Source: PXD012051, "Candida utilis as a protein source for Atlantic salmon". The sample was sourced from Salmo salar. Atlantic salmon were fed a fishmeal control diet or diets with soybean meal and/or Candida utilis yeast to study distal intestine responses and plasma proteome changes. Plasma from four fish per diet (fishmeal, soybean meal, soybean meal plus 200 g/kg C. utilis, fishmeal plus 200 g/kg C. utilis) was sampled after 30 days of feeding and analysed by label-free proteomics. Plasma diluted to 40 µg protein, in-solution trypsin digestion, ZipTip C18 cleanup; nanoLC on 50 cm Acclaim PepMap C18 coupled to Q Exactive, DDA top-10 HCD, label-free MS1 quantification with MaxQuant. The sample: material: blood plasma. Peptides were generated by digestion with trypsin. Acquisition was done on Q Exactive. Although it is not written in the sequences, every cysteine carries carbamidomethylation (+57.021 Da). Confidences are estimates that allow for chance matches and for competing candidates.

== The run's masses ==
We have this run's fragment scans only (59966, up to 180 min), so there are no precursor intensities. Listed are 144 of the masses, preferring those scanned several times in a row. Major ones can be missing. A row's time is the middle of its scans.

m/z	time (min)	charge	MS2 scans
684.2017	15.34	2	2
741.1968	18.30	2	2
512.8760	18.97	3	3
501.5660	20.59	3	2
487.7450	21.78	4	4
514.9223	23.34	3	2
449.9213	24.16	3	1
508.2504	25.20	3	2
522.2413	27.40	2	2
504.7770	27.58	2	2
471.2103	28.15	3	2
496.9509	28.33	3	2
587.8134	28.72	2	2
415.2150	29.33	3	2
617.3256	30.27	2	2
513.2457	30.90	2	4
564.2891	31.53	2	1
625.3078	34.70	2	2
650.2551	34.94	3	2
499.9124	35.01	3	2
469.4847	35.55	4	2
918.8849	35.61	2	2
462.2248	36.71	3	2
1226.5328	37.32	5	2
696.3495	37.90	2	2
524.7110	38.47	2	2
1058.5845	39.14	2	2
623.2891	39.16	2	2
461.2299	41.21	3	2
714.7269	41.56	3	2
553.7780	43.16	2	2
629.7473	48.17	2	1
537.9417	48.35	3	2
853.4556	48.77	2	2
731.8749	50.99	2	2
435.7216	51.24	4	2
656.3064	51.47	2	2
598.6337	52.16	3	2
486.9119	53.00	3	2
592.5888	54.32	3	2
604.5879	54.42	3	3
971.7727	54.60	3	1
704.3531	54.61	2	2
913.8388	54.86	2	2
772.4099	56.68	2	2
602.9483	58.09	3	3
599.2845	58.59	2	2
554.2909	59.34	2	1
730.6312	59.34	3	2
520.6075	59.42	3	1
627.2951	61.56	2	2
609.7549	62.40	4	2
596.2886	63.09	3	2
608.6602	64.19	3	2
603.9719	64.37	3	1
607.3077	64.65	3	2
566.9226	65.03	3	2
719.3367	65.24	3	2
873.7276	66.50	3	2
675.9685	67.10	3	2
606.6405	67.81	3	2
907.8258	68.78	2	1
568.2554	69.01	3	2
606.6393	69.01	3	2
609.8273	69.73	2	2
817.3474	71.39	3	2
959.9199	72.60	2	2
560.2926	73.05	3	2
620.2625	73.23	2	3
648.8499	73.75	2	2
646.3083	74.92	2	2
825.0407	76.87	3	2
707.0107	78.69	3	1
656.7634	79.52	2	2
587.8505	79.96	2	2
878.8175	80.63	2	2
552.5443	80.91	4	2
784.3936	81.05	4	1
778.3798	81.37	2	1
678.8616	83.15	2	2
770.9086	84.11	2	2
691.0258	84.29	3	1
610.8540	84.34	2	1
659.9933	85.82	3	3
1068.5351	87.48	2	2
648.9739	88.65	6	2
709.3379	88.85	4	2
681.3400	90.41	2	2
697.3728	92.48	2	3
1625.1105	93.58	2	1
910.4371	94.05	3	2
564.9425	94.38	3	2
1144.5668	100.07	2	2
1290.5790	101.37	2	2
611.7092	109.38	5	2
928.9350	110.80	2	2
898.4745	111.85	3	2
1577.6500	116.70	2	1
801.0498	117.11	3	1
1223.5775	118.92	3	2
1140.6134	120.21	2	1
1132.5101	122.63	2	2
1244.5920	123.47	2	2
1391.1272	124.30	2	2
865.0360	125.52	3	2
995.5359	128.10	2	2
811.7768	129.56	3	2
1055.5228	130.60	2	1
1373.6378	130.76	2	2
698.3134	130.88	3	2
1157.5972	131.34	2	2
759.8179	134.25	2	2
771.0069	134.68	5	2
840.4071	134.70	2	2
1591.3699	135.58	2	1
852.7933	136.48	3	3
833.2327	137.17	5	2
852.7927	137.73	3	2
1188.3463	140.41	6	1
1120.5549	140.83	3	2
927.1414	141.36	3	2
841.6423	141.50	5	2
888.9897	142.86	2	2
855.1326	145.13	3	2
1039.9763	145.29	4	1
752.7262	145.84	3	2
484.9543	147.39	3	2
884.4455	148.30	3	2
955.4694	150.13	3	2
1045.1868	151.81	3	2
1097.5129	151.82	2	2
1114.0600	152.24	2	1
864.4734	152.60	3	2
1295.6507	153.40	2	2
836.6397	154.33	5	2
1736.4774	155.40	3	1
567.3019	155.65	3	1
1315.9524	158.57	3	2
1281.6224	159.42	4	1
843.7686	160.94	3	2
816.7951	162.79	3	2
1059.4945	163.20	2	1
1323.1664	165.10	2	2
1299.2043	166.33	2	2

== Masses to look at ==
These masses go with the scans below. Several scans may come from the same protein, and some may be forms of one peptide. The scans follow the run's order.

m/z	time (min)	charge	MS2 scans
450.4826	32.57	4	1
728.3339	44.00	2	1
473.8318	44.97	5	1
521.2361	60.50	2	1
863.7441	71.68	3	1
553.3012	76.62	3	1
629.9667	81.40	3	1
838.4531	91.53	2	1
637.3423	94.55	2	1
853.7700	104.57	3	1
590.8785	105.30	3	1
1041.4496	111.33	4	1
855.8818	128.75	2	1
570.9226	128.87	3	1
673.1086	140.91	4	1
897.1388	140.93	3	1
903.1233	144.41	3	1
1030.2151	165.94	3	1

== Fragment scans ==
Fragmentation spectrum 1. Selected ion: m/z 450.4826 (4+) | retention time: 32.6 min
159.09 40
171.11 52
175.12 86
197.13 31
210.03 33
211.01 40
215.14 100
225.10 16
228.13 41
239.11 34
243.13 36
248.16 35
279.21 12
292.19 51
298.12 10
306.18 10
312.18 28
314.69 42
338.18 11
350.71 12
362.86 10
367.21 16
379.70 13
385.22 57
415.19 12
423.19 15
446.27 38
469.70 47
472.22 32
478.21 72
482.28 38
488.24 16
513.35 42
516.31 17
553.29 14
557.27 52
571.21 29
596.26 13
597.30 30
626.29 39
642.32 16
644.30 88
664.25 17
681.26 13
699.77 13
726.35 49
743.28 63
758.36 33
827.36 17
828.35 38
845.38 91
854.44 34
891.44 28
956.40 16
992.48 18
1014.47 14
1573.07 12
Ions assigned:
W immonium	159.09
y2	248.16
y3-18	367.21
y3	385.22
y8^2	423.19
y9-18^2	478.21
y5	557.27
y6-18	626.29
y6	644.30
y8-18	827.36
y8-17	828.35
y8	845.38
y9-17	956.40
Leading candidate: LKEWVAVQSNSGDHTK
Estimated confidence: probable
Protein: Beta-Ala-His dipeptidase (CNDP1, B5X118)

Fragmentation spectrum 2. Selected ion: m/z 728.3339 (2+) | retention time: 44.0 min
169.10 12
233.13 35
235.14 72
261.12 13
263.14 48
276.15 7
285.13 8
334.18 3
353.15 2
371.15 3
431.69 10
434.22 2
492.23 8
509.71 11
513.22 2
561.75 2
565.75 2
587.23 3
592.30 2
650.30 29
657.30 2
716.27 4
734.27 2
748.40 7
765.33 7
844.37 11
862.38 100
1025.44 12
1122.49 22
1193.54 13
Ions assigned:
int AP	169.10
int PY-28	233.13
a2	235.14
int PY	261.12
b2	263.14
y2	276.15
b3	334.18
int PDGT	371.15
y8^2	431.69
y4	492.23
y9^2	513.22
y10^2	561.75
int PDGTSE	587.23
y6	650.30
y7	765.33
y8-18	844.37
y8	862.38
y9	1025.44
y10	1122.49
y11	1193.54
Leading candidate: YVAPYPDGTSEEK
Estimated confidence: confident
Protein: Alpha-2-macroglobulin (LOC106612537, A0ABM3FAY5)

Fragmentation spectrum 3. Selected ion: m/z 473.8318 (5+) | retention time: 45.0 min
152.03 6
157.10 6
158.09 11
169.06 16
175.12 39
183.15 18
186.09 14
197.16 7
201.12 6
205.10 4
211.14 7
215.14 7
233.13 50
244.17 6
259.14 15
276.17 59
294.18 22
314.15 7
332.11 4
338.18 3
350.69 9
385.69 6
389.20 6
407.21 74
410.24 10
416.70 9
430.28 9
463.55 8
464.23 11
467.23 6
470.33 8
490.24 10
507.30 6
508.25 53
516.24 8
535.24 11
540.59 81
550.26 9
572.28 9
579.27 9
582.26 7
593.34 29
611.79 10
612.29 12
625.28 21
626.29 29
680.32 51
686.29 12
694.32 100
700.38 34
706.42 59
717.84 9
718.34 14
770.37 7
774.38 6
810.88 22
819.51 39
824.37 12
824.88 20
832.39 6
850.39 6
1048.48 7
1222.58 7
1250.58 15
Ions assigned:
a2	158.09
b2-17	169.06
y1	175.12
int PL-28	183.15
b2	186.09
int PL	211.14
int LT	215.14
y2-17	259.14
y2	276.17
b3	314.15
y6-18^2	350.69
b6^2	385.69
y3-18	389.20
y3	407.21
y4-18	490.24
y4	508.25
b11^2	694.32
y6-18	700.38
b6	770.37
b13^2	824.37
b13^2 iso1	824.88
b7-17	850.39
a10	1222.58
b10	1250.58
Leading candidate: GQQYHRPYGYHPYPLTMTR
Estimated confidence: confident
Protein: Alpha-2-macroglobulin (LOC106612537, A0ABM3FAY5)

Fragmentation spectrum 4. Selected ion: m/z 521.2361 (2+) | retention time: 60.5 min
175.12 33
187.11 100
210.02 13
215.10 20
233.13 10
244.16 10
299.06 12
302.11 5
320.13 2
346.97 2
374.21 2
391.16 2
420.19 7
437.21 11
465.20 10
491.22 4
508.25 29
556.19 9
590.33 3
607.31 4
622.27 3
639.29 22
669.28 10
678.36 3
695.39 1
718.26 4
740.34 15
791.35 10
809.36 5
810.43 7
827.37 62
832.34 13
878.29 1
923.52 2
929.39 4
Ions assigned:
y1	175.12
a2	187.11
b2	215.10
int STM-18	302.11
int STM	320.13
int STMA	391.16
y3-17	420.19
y3	437.21
y4-17	491.22
y4	508.25
y5	639.29
y6	740.34
y7-18	809.36
y7	827.37
Leading candidate: DVSTMAFDR
Estimated confidence: confident
Protein: Carboxypeptidase N subunit 2 (zgc:153913, A0A1S3QZ02)

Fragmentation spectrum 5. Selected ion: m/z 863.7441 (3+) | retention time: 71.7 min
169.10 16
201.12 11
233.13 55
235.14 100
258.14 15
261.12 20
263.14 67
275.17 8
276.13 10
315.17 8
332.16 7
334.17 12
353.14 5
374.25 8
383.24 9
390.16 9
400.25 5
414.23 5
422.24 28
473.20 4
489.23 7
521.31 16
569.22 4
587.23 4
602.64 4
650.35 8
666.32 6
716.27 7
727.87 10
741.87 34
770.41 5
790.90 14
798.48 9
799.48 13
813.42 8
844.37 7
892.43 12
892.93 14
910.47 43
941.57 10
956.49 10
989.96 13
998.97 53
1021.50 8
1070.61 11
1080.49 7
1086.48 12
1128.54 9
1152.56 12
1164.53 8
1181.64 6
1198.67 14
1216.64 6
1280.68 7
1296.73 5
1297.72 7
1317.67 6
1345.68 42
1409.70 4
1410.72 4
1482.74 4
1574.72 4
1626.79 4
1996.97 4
Relative to scan 2, this peptide measures about 1133.56 Da heavier. Recurring here: scan 2's b2 and b3. Moved by the same mass, divided by the ion's charge: scan 2's y2 to 1409.70 (y11 here), y10^2 to 1128.54 (y19^2 here).
Ions assigned:
int AP	169.10
int PY-28	233.13
a2	235.14
y2-17	258.14
int PY	261.12
b2	263.14
y2	275.17
int FQ	276.13
int APY	332.16
b3	334.17
int PYE	390.16
y3	422.24
int PYPD	473.20
y4	521.31
int PDGTSE	587.23
y5	650.35
y6	813.42
y15^2	892.43
y15^2 iso1	892.93
y7	910.47
y17-17^2	989.96
y8-17	1021.50
y19^2	1128.54
y9	1152.56
y11	1409.70
Leading candidate: YVAPYPDGTSEEKNQPYEVFQK
Estimated confidence: confident
Protein: Alpha-2-macroglobulin (LOC106612537, A0ABM3FAY5)
Apparently also in the isolation window: IGSGLVQEAAPLVDKAR (2+), giving b4 315.17, y3 374.25, y7 798.48, y12 1296.73

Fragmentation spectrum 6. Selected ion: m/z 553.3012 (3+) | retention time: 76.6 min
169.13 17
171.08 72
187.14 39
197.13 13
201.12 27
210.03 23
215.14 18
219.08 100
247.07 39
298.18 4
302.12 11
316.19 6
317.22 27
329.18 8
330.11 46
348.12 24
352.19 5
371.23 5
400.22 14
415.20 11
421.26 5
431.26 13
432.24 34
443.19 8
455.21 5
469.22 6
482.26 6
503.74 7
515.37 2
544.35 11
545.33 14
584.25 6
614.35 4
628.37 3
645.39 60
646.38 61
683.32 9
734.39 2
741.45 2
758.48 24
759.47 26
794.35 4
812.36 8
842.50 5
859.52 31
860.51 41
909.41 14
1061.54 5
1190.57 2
Ions assigned: no assignments
Leading candidate: none found

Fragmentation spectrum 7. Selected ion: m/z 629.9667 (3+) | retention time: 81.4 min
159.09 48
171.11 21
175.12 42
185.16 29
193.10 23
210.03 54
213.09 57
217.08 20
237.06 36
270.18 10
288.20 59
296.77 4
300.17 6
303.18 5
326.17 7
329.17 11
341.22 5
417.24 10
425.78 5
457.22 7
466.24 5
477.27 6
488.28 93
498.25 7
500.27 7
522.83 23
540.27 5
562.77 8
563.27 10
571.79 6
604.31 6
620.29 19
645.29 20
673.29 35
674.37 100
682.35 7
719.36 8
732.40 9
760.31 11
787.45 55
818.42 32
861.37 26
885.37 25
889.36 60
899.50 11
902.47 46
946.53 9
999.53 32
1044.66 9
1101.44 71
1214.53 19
Ions assigned:
W immonium	159.09
y1	175.12
int PD	213.09
b2	217.08
y2	288.20
int PDL	326.17
y5-17^2	329.17
y3	417.24
int DGQR	457.22
y4	488.28
y8^2	500.27
a6	645.29
b6	673.29
y5	674.37
b7	760.31
y6	787.45
a8	861.37
b8	889.36
y7	902.47
y8	999.53
b10	1101.44
b11	1214.53
Leading candidate: TDGQRDSEPDLWAELR
Estimated confidence: confident
Protein: Scavenger receptor cysteine-rich type 1 protein M130 isoform X1 (LOC106570622, A0A1S3M5V7)

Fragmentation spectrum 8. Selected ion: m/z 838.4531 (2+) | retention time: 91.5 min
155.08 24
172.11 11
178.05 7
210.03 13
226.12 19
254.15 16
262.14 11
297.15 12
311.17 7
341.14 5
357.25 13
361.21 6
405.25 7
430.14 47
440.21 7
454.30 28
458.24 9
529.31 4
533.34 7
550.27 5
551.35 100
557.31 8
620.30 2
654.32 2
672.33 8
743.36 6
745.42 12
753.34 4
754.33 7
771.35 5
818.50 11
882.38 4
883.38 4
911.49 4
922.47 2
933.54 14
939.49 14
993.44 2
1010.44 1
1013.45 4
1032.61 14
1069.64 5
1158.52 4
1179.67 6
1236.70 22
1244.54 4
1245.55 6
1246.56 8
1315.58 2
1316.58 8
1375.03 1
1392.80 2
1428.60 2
Ions assigned:
int PG	155.08
int PGV	254.15
int PGVG	311.17
b4	341.14
y3	357.25
int PPPI	405.25
b5	440.21
y4	454.30
int PGVGF	458.24
y5	551.35
int PGVGFV	557.31
b8	743.36
y15^2	745.42
y8	818.50
y9	933.54
y10	1032.61
y11	1179.67
y12	1236.70
y14	1392.80
Leading candidate: GEPGVGFVDAPVPPPIK
Estimated confidence: confident
Protein: Alpha-2-macroglobulin (LOC106612537, A0ABM3FAY5)

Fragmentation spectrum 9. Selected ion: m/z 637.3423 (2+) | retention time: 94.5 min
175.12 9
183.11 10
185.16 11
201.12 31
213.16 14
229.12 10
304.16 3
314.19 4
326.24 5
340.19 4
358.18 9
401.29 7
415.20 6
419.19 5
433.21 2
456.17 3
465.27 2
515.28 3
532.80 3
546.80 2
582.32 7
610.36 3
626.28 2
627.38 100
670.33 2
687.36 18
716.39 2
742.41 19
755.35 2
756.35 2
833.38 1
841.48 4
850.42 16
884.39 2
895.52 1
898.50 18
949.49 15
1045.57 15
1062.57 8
Ions assigned:
y1	175.12
a2	201.12
b2	229.12
int VFG	304.16
y5^2	314.19
int PEL	340.19
b3-18	358.18
y3	401.29
b4-18	415.20
int FGVD	419.19
b4	433.21
y5-17	610.36
y5	627.38
y6	742.41
y7	841.48
y8	898.50
y9	1045.57
Leading candidate: EVFGVDPELIR
Estimated confidence: confident
Protein: Beta-Ala-His dipeptidase (CNDP1, B5X118)
Apparently also in the isolation window: VLIVYPWTQR (2+), giving b2 213.16, b3 326.24, y5 687.36, y6 850.42, y7 949.49, y8 1062.57

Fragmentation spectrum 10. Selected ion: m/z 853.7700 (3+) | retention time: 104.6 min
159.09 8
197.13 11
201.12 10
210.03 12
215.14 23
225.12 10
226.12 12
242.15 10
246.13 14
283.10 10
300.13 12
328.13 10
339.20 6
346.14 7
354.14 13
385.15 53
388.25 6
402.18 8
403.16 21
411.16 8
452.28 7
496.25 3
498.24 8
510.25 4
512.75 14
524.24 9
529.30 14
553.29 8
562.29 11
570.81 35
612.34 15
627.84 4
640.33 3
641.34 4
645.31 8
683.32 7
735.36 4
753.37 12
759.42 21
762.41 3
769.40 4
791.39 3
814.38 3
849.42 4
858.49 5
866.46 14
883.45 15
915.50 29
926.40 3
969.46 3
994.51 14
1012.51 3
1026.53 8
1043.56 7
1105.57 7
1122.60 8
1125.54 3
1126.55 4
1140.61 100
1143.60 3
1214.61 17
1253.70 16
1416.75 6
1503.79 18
Ions assigned:
int IS	201.12
a2	215.14
b2-18	225.12
int PQ	226.12
int LQ	242.15
int QGN	300.13
int LPQ	339.20
b3-18	385.15
y3	388.25
int CLQ	402.18
b3	403.16
b4-18	498.24
y10^2	570.81
y5	612.34
b6-18	683.32
y6	759.42
y7	858.49
y8	915.50
b8-17	926.40
y9-17	1026.53
y9	1043.56
y10-18	1122.60
b10-18	1125.54
b10-18 iso1	1126.55
y10	1140.61
y11	1253.70
y12	1416.75
y13	1503.79
Leading candidate: ELCLQGNQISYLPQGVFSHLQK
Estimated confidence: confident
Protein: Carboxypeptidase N subunit 2 (zgc:153913, A0A1S3QZ02)

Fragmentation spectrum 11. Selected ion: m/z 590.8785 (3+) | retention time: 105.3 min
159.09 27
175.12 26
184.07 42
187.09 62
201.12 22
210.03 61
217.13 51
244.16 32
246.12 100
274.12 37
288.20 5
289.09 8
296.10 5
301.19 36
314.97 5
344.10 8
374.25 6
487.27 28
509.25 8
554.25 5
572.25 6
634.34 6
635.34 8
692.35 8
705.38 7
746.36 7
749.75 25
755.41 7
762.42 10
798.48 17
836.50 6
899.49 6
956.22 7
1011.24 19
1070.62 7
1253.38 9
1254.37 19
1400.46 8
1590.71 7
Ions assigned: no assignments
Leading candidate: unknown

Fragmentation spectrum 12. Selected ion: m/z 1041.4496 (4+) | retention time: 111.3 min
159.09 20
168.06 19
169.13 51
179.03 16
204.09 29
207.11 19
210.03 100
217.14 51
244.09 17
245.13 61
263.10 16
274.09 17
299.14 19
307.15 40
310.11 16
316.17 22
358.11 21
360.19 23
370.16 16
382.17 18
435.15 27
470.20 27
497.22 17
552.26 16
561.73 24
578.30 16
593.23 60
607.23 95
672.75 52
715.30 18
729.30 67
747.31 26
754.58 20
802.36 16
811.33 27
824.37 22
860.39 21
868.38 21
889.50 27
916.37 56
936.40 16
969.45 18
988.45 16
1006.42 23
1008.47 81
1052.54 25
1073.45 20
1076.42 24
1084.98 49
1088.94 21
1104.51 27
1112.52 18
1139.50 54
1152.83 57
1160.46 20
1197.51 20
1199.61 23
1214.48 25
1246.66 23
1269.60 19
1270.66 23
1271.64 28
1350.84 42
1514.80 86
Ions assigned:
W immonium	159.09
y2	307.15
y3	470.20
int HMVE	497.22
b9^2	607.23
b10^2	672.75
b11^2	729.30
b7	916.37
y16-17^2	936.40
b15^2	1006.42
b8	1076.42
Leading candidate: RNPWSCDCHMLYLYDYVAEHGHMVEDLSNVYCK selected as M+1
Estimated confidence: likely
Competing matches: RNPWSCDCHMLYLYDYVAEHGHMVEDLSN(+0.98)VYCK (unlikely)
Deamidation and a 13C precursor both add about 1 Da.
Protein: Carboxypeptidase N subunit 2 (zgc:153913, A0A1S3QZ02)

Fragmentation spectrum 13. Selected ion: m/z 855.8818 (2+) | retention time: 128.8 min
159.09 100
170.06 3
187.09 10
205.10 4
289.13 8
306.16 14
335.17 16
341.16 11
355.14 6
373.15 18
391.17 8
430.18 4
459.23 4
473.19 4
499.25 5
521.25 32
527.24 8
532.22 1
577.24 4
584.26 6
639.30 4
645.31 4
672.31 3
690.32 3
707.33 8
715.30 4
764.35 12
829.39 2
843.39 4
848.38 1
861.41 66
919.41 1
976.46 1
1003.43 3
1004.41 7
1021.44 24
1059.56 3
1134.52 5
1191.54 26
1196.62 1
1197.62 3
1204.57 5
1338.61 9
Ions assigned:
W immonium	159.09
int FG	205.10
y3	335.17
int PGW	341.16
b3-18	355.14
b3	373.15
int WFG	391.17
int GWW	430.18
y4	521.25
int PGWW	527.24
b5	577.24
int PGWWG	584.26
b6	690.32
y5	707.33
int PGWWGM	715.30
y6	764.35
y7	861.41
y8	1021.44
y9	1134.52
y10	1191.54
y11	1338.61
Leading candidate: GEWFGLCPGWWGMK
Estimated confidence: confident
Protein: Scavenger receptor cysteine-rich type 1 protein M130 isoform X1 (LOC106570622, A0A1S3M5V7)

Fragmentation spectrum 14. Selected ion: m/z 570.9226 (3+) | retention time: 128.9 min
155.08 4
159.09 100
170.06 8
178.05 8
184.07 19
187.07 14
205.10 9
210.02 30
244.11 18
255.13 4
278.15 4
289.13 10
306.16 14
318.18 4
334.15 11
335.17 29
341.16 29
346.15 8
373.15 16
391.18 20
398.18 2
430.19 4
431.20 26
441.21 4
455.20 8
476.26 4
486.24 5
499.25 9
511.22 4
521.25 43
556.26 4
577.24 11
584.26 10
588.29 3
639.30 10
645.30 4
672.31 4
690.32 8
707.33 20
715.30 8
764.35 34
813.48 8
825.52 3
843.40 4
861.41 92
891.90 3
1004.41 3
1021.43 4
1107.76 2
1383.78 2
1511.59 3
Same neutral mass as scan 13, at another charge and at about the same time. Recurring here: scan 13's b5, b6, y3, y4, y5, y6, y7 and y8.
Ions assigned:
int PG	155.08
W immonium	159.09
b2	187.07
int FG	205.10
int GW	244.11
y2	278.15
int WF-28	306.16
int FGL	318.18
int WF	334.15
y3	335.17
int PGW	341.16
b3	373.15
int WFG	391.18
int GWW	430.19
y7^2	431.20
y8^2	511.22
y4	521.25
b5	577.24
int PGWWG	584.26
b6-18	672.31
b6	690.32
y5	707.33
int PGWWGM	715.30
y6	764.35
y7	861.41
b9	1004.41
y8	1021.43
Leading candidate: GEWFGLCPGWWGMK
Estimated confidence: confident
Protein: Scavenger receptor cysteine-rich type 1 protein M130 isoform X1 (LOC106570622, A0A1S3M5V7)

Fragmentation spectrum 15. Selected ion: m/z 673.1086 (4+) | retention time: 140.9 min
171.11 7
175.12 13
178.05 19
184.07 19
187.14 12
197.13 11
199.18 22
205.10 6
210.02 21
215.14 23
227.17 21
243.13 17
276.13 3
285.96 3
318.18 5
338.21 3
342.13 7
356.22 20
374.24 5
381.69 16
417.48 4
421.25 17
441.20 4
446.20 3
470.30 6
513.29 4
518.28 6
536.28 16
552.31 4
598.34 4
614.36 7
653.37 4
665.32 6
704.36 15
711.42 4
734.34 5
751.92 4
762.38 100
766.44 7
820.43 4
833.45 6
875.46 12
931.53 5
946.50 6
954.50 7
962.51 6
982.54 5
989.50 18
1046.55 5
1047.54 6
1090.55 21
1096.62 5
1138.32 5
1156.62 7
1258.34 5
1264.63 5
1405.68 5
Ions assigned:
y1	175.12
a2	187.14
b2-18	197.13
b2	215.14
b6-18^2	318.18
int PED	342.13
int LFL	374.24
y6^2	381.69
y3	421.25
int PEDV	441.20
y4	536.28
b6	653.37
y5	665.32
y6	762.38
b7	766.44
y7	875.46
y8	989.50
y9	1090.55
Leading candidate: LTSLTHLFLSMNQLTNLPEDVFR
Estimated confidence: confident
Protein: Carboxypeptidase N subunit 2 (zgc:153913, A0A1S3QZ02)

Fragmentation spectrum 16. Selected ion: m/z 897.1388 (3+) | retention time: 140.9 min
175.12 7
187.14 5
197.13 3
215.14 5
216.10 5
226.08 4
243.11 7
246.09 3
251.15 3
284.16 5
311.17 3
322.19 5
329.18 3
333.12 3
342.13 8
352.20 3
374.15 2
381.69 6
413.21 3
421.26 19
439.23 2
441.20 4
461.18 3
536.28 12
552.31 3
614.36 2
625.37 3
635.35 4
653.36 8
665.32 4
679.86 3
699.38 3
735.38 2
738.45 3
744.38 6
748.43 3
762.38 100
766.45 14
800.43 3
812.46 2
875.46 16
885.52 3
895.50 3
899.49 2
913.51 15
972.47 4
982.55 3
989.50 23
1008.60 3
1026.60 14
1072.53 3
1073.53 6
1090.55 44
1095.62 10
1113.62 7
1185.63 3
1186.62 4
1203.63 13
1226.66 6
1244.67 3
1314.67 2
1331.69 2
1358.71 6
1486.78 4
The same neutral mass as scan 15, at another charge and at about the same time. Shared peaks include that scan's y3, y4, y5, y6, y6^2, y7, y8 and y9.
Ions assigned:
y1	175.12
a2	187.14
b2-18	197.13
b2	215.14
int TN	216.10
int NQ	243.11
int MN	246.09
int HL	251.15
b3-18	284.16
int LTN-18	311.17
y2	322.19
int LTN	329.18
int SMN	333.12
int PED	342.13
int LTH	352.20
int MNQ	374.15
y6^2	381.69
y3	421.26
int SLTH	439.23
int PEDV	441.20
int SMNQ	461.18
y4	536.28
a6	625.37
b6-18	635.35
b6	653.36
y5	665.32
b12^2	679.86
b13-17^2	735.38
a7	738.45
b7-18	748.43
y6	762.38
b7	766.45
b14^2	800.43
y7	875.46
a8	885.52
b8-18	895.50
b8	913.51
y8-17	972.47
y8	989.50
b9	1026.60
y9-18	1072.53
y9-17	1073.53
y9	1090.55
b10-18	1095.62
b10	1113.62
y10-18	1185.63
y10-17	1186.62
y10	1203.63
b11-18	1226.66
b11	1244.67
y11-17	1314.67
y11	1331.69
b12	1358.71
b13	1486.78
Leading candidate: LTSLTHLFLSMNQLTNLPEDVFR
Estimated confidence: confident
Protein: Carboxypeptidase N subunit 2 (zgc:153913, A0A1S3QZ02)

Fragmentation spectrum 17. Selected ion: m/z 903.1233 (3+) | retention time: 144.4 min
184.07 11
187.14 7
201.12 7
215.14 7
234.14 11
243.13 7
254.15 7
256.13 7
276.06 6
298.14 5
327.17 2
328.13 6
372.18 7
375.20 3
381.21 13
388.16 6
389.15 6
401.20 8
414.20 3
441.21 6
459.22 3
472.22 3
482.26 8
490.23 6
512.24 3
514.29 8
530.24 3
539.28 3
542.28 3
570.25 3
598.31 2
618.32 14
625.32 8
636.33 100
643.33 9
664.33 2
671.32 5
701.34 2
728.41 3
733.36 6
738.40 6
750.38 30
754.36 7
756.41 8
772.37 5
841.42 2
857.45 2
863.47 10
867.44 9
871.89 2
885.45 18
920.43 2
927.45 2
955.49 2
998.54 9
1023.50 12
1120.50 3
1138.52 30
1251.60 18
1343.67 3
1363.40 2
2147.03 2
Ions assigned:
a2	187.14
int IS	201.12
b2	215.14
y2	234.14
int LE	243.13
b3-18	254.15
int PGT	256.13
int DC	276.06
y3	381.21
int CLN	388.16
int LDC	389.15
int TGLE	401.20
y4	482.26
int PGTFS	490.23
b5	514.29
y5	539.28
y6-18	618.32
b6-18	625.32
y6	636.33
b6	643.33
y7-17	733.36
b7-18	738.40
y7	750.38
b7	756.41
y8	863.47
b8-18	867.44
b8	885.45
b9	998.54
y10-18	1120.50
y10	1138.52
y11	1251.60
b13	1343.67
Leading candidate: LTGLEELEISGNSLLDCLNPGTFSK
Estimated confidence: confident
Protein: Carboxypeptidase N subunit 2 (zgc:153913, A0A1S3QZ02)

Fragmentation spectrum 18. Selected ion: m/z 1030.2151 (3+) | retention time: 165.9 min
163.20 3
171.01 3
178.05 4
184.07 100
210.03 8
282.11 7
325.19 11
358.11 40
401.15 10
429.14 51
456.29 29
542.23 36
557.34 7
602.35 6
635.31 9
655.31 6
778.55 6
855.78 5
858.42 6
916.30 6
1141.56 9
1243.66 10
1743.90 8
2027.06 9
Ions assigned: no assignments
Leading candidate: none found

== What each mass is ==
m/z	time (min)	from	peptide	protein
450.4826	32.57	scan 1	LKEWVAVQSNSGDHTK	CNDP1
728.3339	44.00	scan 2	YVAPYPDGTSEEK	Alpha-2-macroglobulin (A0ABM3FAY5)
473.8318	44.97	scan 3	GQQYHRPYGYHPYPLTMTR	Alpha-2-macroglobulin (A0ABM3FAY5)
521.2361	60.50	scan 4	DVSTMAFDR	Carboxypeptidase N subunit 2 (A0A1S3QZ02)
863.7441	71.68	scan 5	YVAPYPDGTSEEKNQPYEVFQK	Alpha-2-macroglobulin (A0ABM3FAY5)
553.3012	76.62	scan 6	unknown	-
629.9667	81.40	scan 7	TDGQRDSEPDLWAELR	Scavenger receptor cysteine-rich type 1 protein M130 isoform X1 (A0A1S3M5V7)
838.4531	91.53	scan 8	GEPGVGFVDAPVPPPIK	Alpha-2-macroglobulin (A0ABM3FAY5)
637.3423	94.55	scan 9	EVFGVDPELIR	CNDP1
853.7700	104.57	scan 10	ELCLQGNQISYLPQGVFSHLQK	Carboxypeptidase N subunit 2 (A0A1S3QZ02)
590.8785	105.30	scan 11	unknown	-
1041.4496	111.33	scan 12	RNPWSCDCHMLYLYDYVAEHGHMVEDLSNVYCK selected as M+1 (uncertain)	Carboxypeptidase N subunit 2 (A0A1S3QZ02)
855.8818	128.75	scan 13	GEWFGLCPGWWGMK	Scavenger receptor cysteine-rich type 1 protein M130 isoform X1 (A0A1S3M5V7)
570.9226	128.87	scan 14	GEWFGLCPGWWGMK	Scavenger receptor cysteine-rich type 1 protein M130 isoform X1 (A0A1S3M5V7)
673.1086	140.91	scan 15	LTSLTHLFLSMNQLTNLPEDVFR	Carboxypeptidase N subunit 2 (A0A1S3QZ02)
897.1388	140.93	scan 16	LTSLTHLFLSMNQLTNLPEDVFR	Carboxypeptidase N subunit 2 (A0A1S3QZ02)
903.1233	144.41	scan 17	LTGLEELEISGNSLLDCLNPGTFSK	Carboxypeptidase N subunit 2 (A0A1S3QZ02)
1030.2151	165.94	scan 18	unknown	-

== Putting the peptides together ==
- Scans 1 and 9: 2 peptides of Beta-Ala-His dipeptidase (CNDP1, B5X118). These scans cover residues 20-35 and 400-410 of its 471 residues.
- Scans 2, 3, 5 and 8: 4 peptides of Alpha-2-macroglobulin (LOC106612537, A0ABM3FAY5). These scans cover residues 664-685, 706-724 and 739-755 of its 1472 residues.
- Scans 4, 10, 12, 15, 16 and 17: 5 peptides of Carboxypeptidase N subunit 2 (zgc:153913, A0A1S3QZ02). These scans cover residues 92-125, 226-247, 291-313 and 397-429 of its 532 residues.
- Scans 7, 13 and 14: 2 peptides of Scavenger receptor cysteine-rich type 1 protein M130 isoform X1 (LOC106570622, A0A1S3M5V7). These scans cover residues 53-68 and 249-262 of its 527 residues.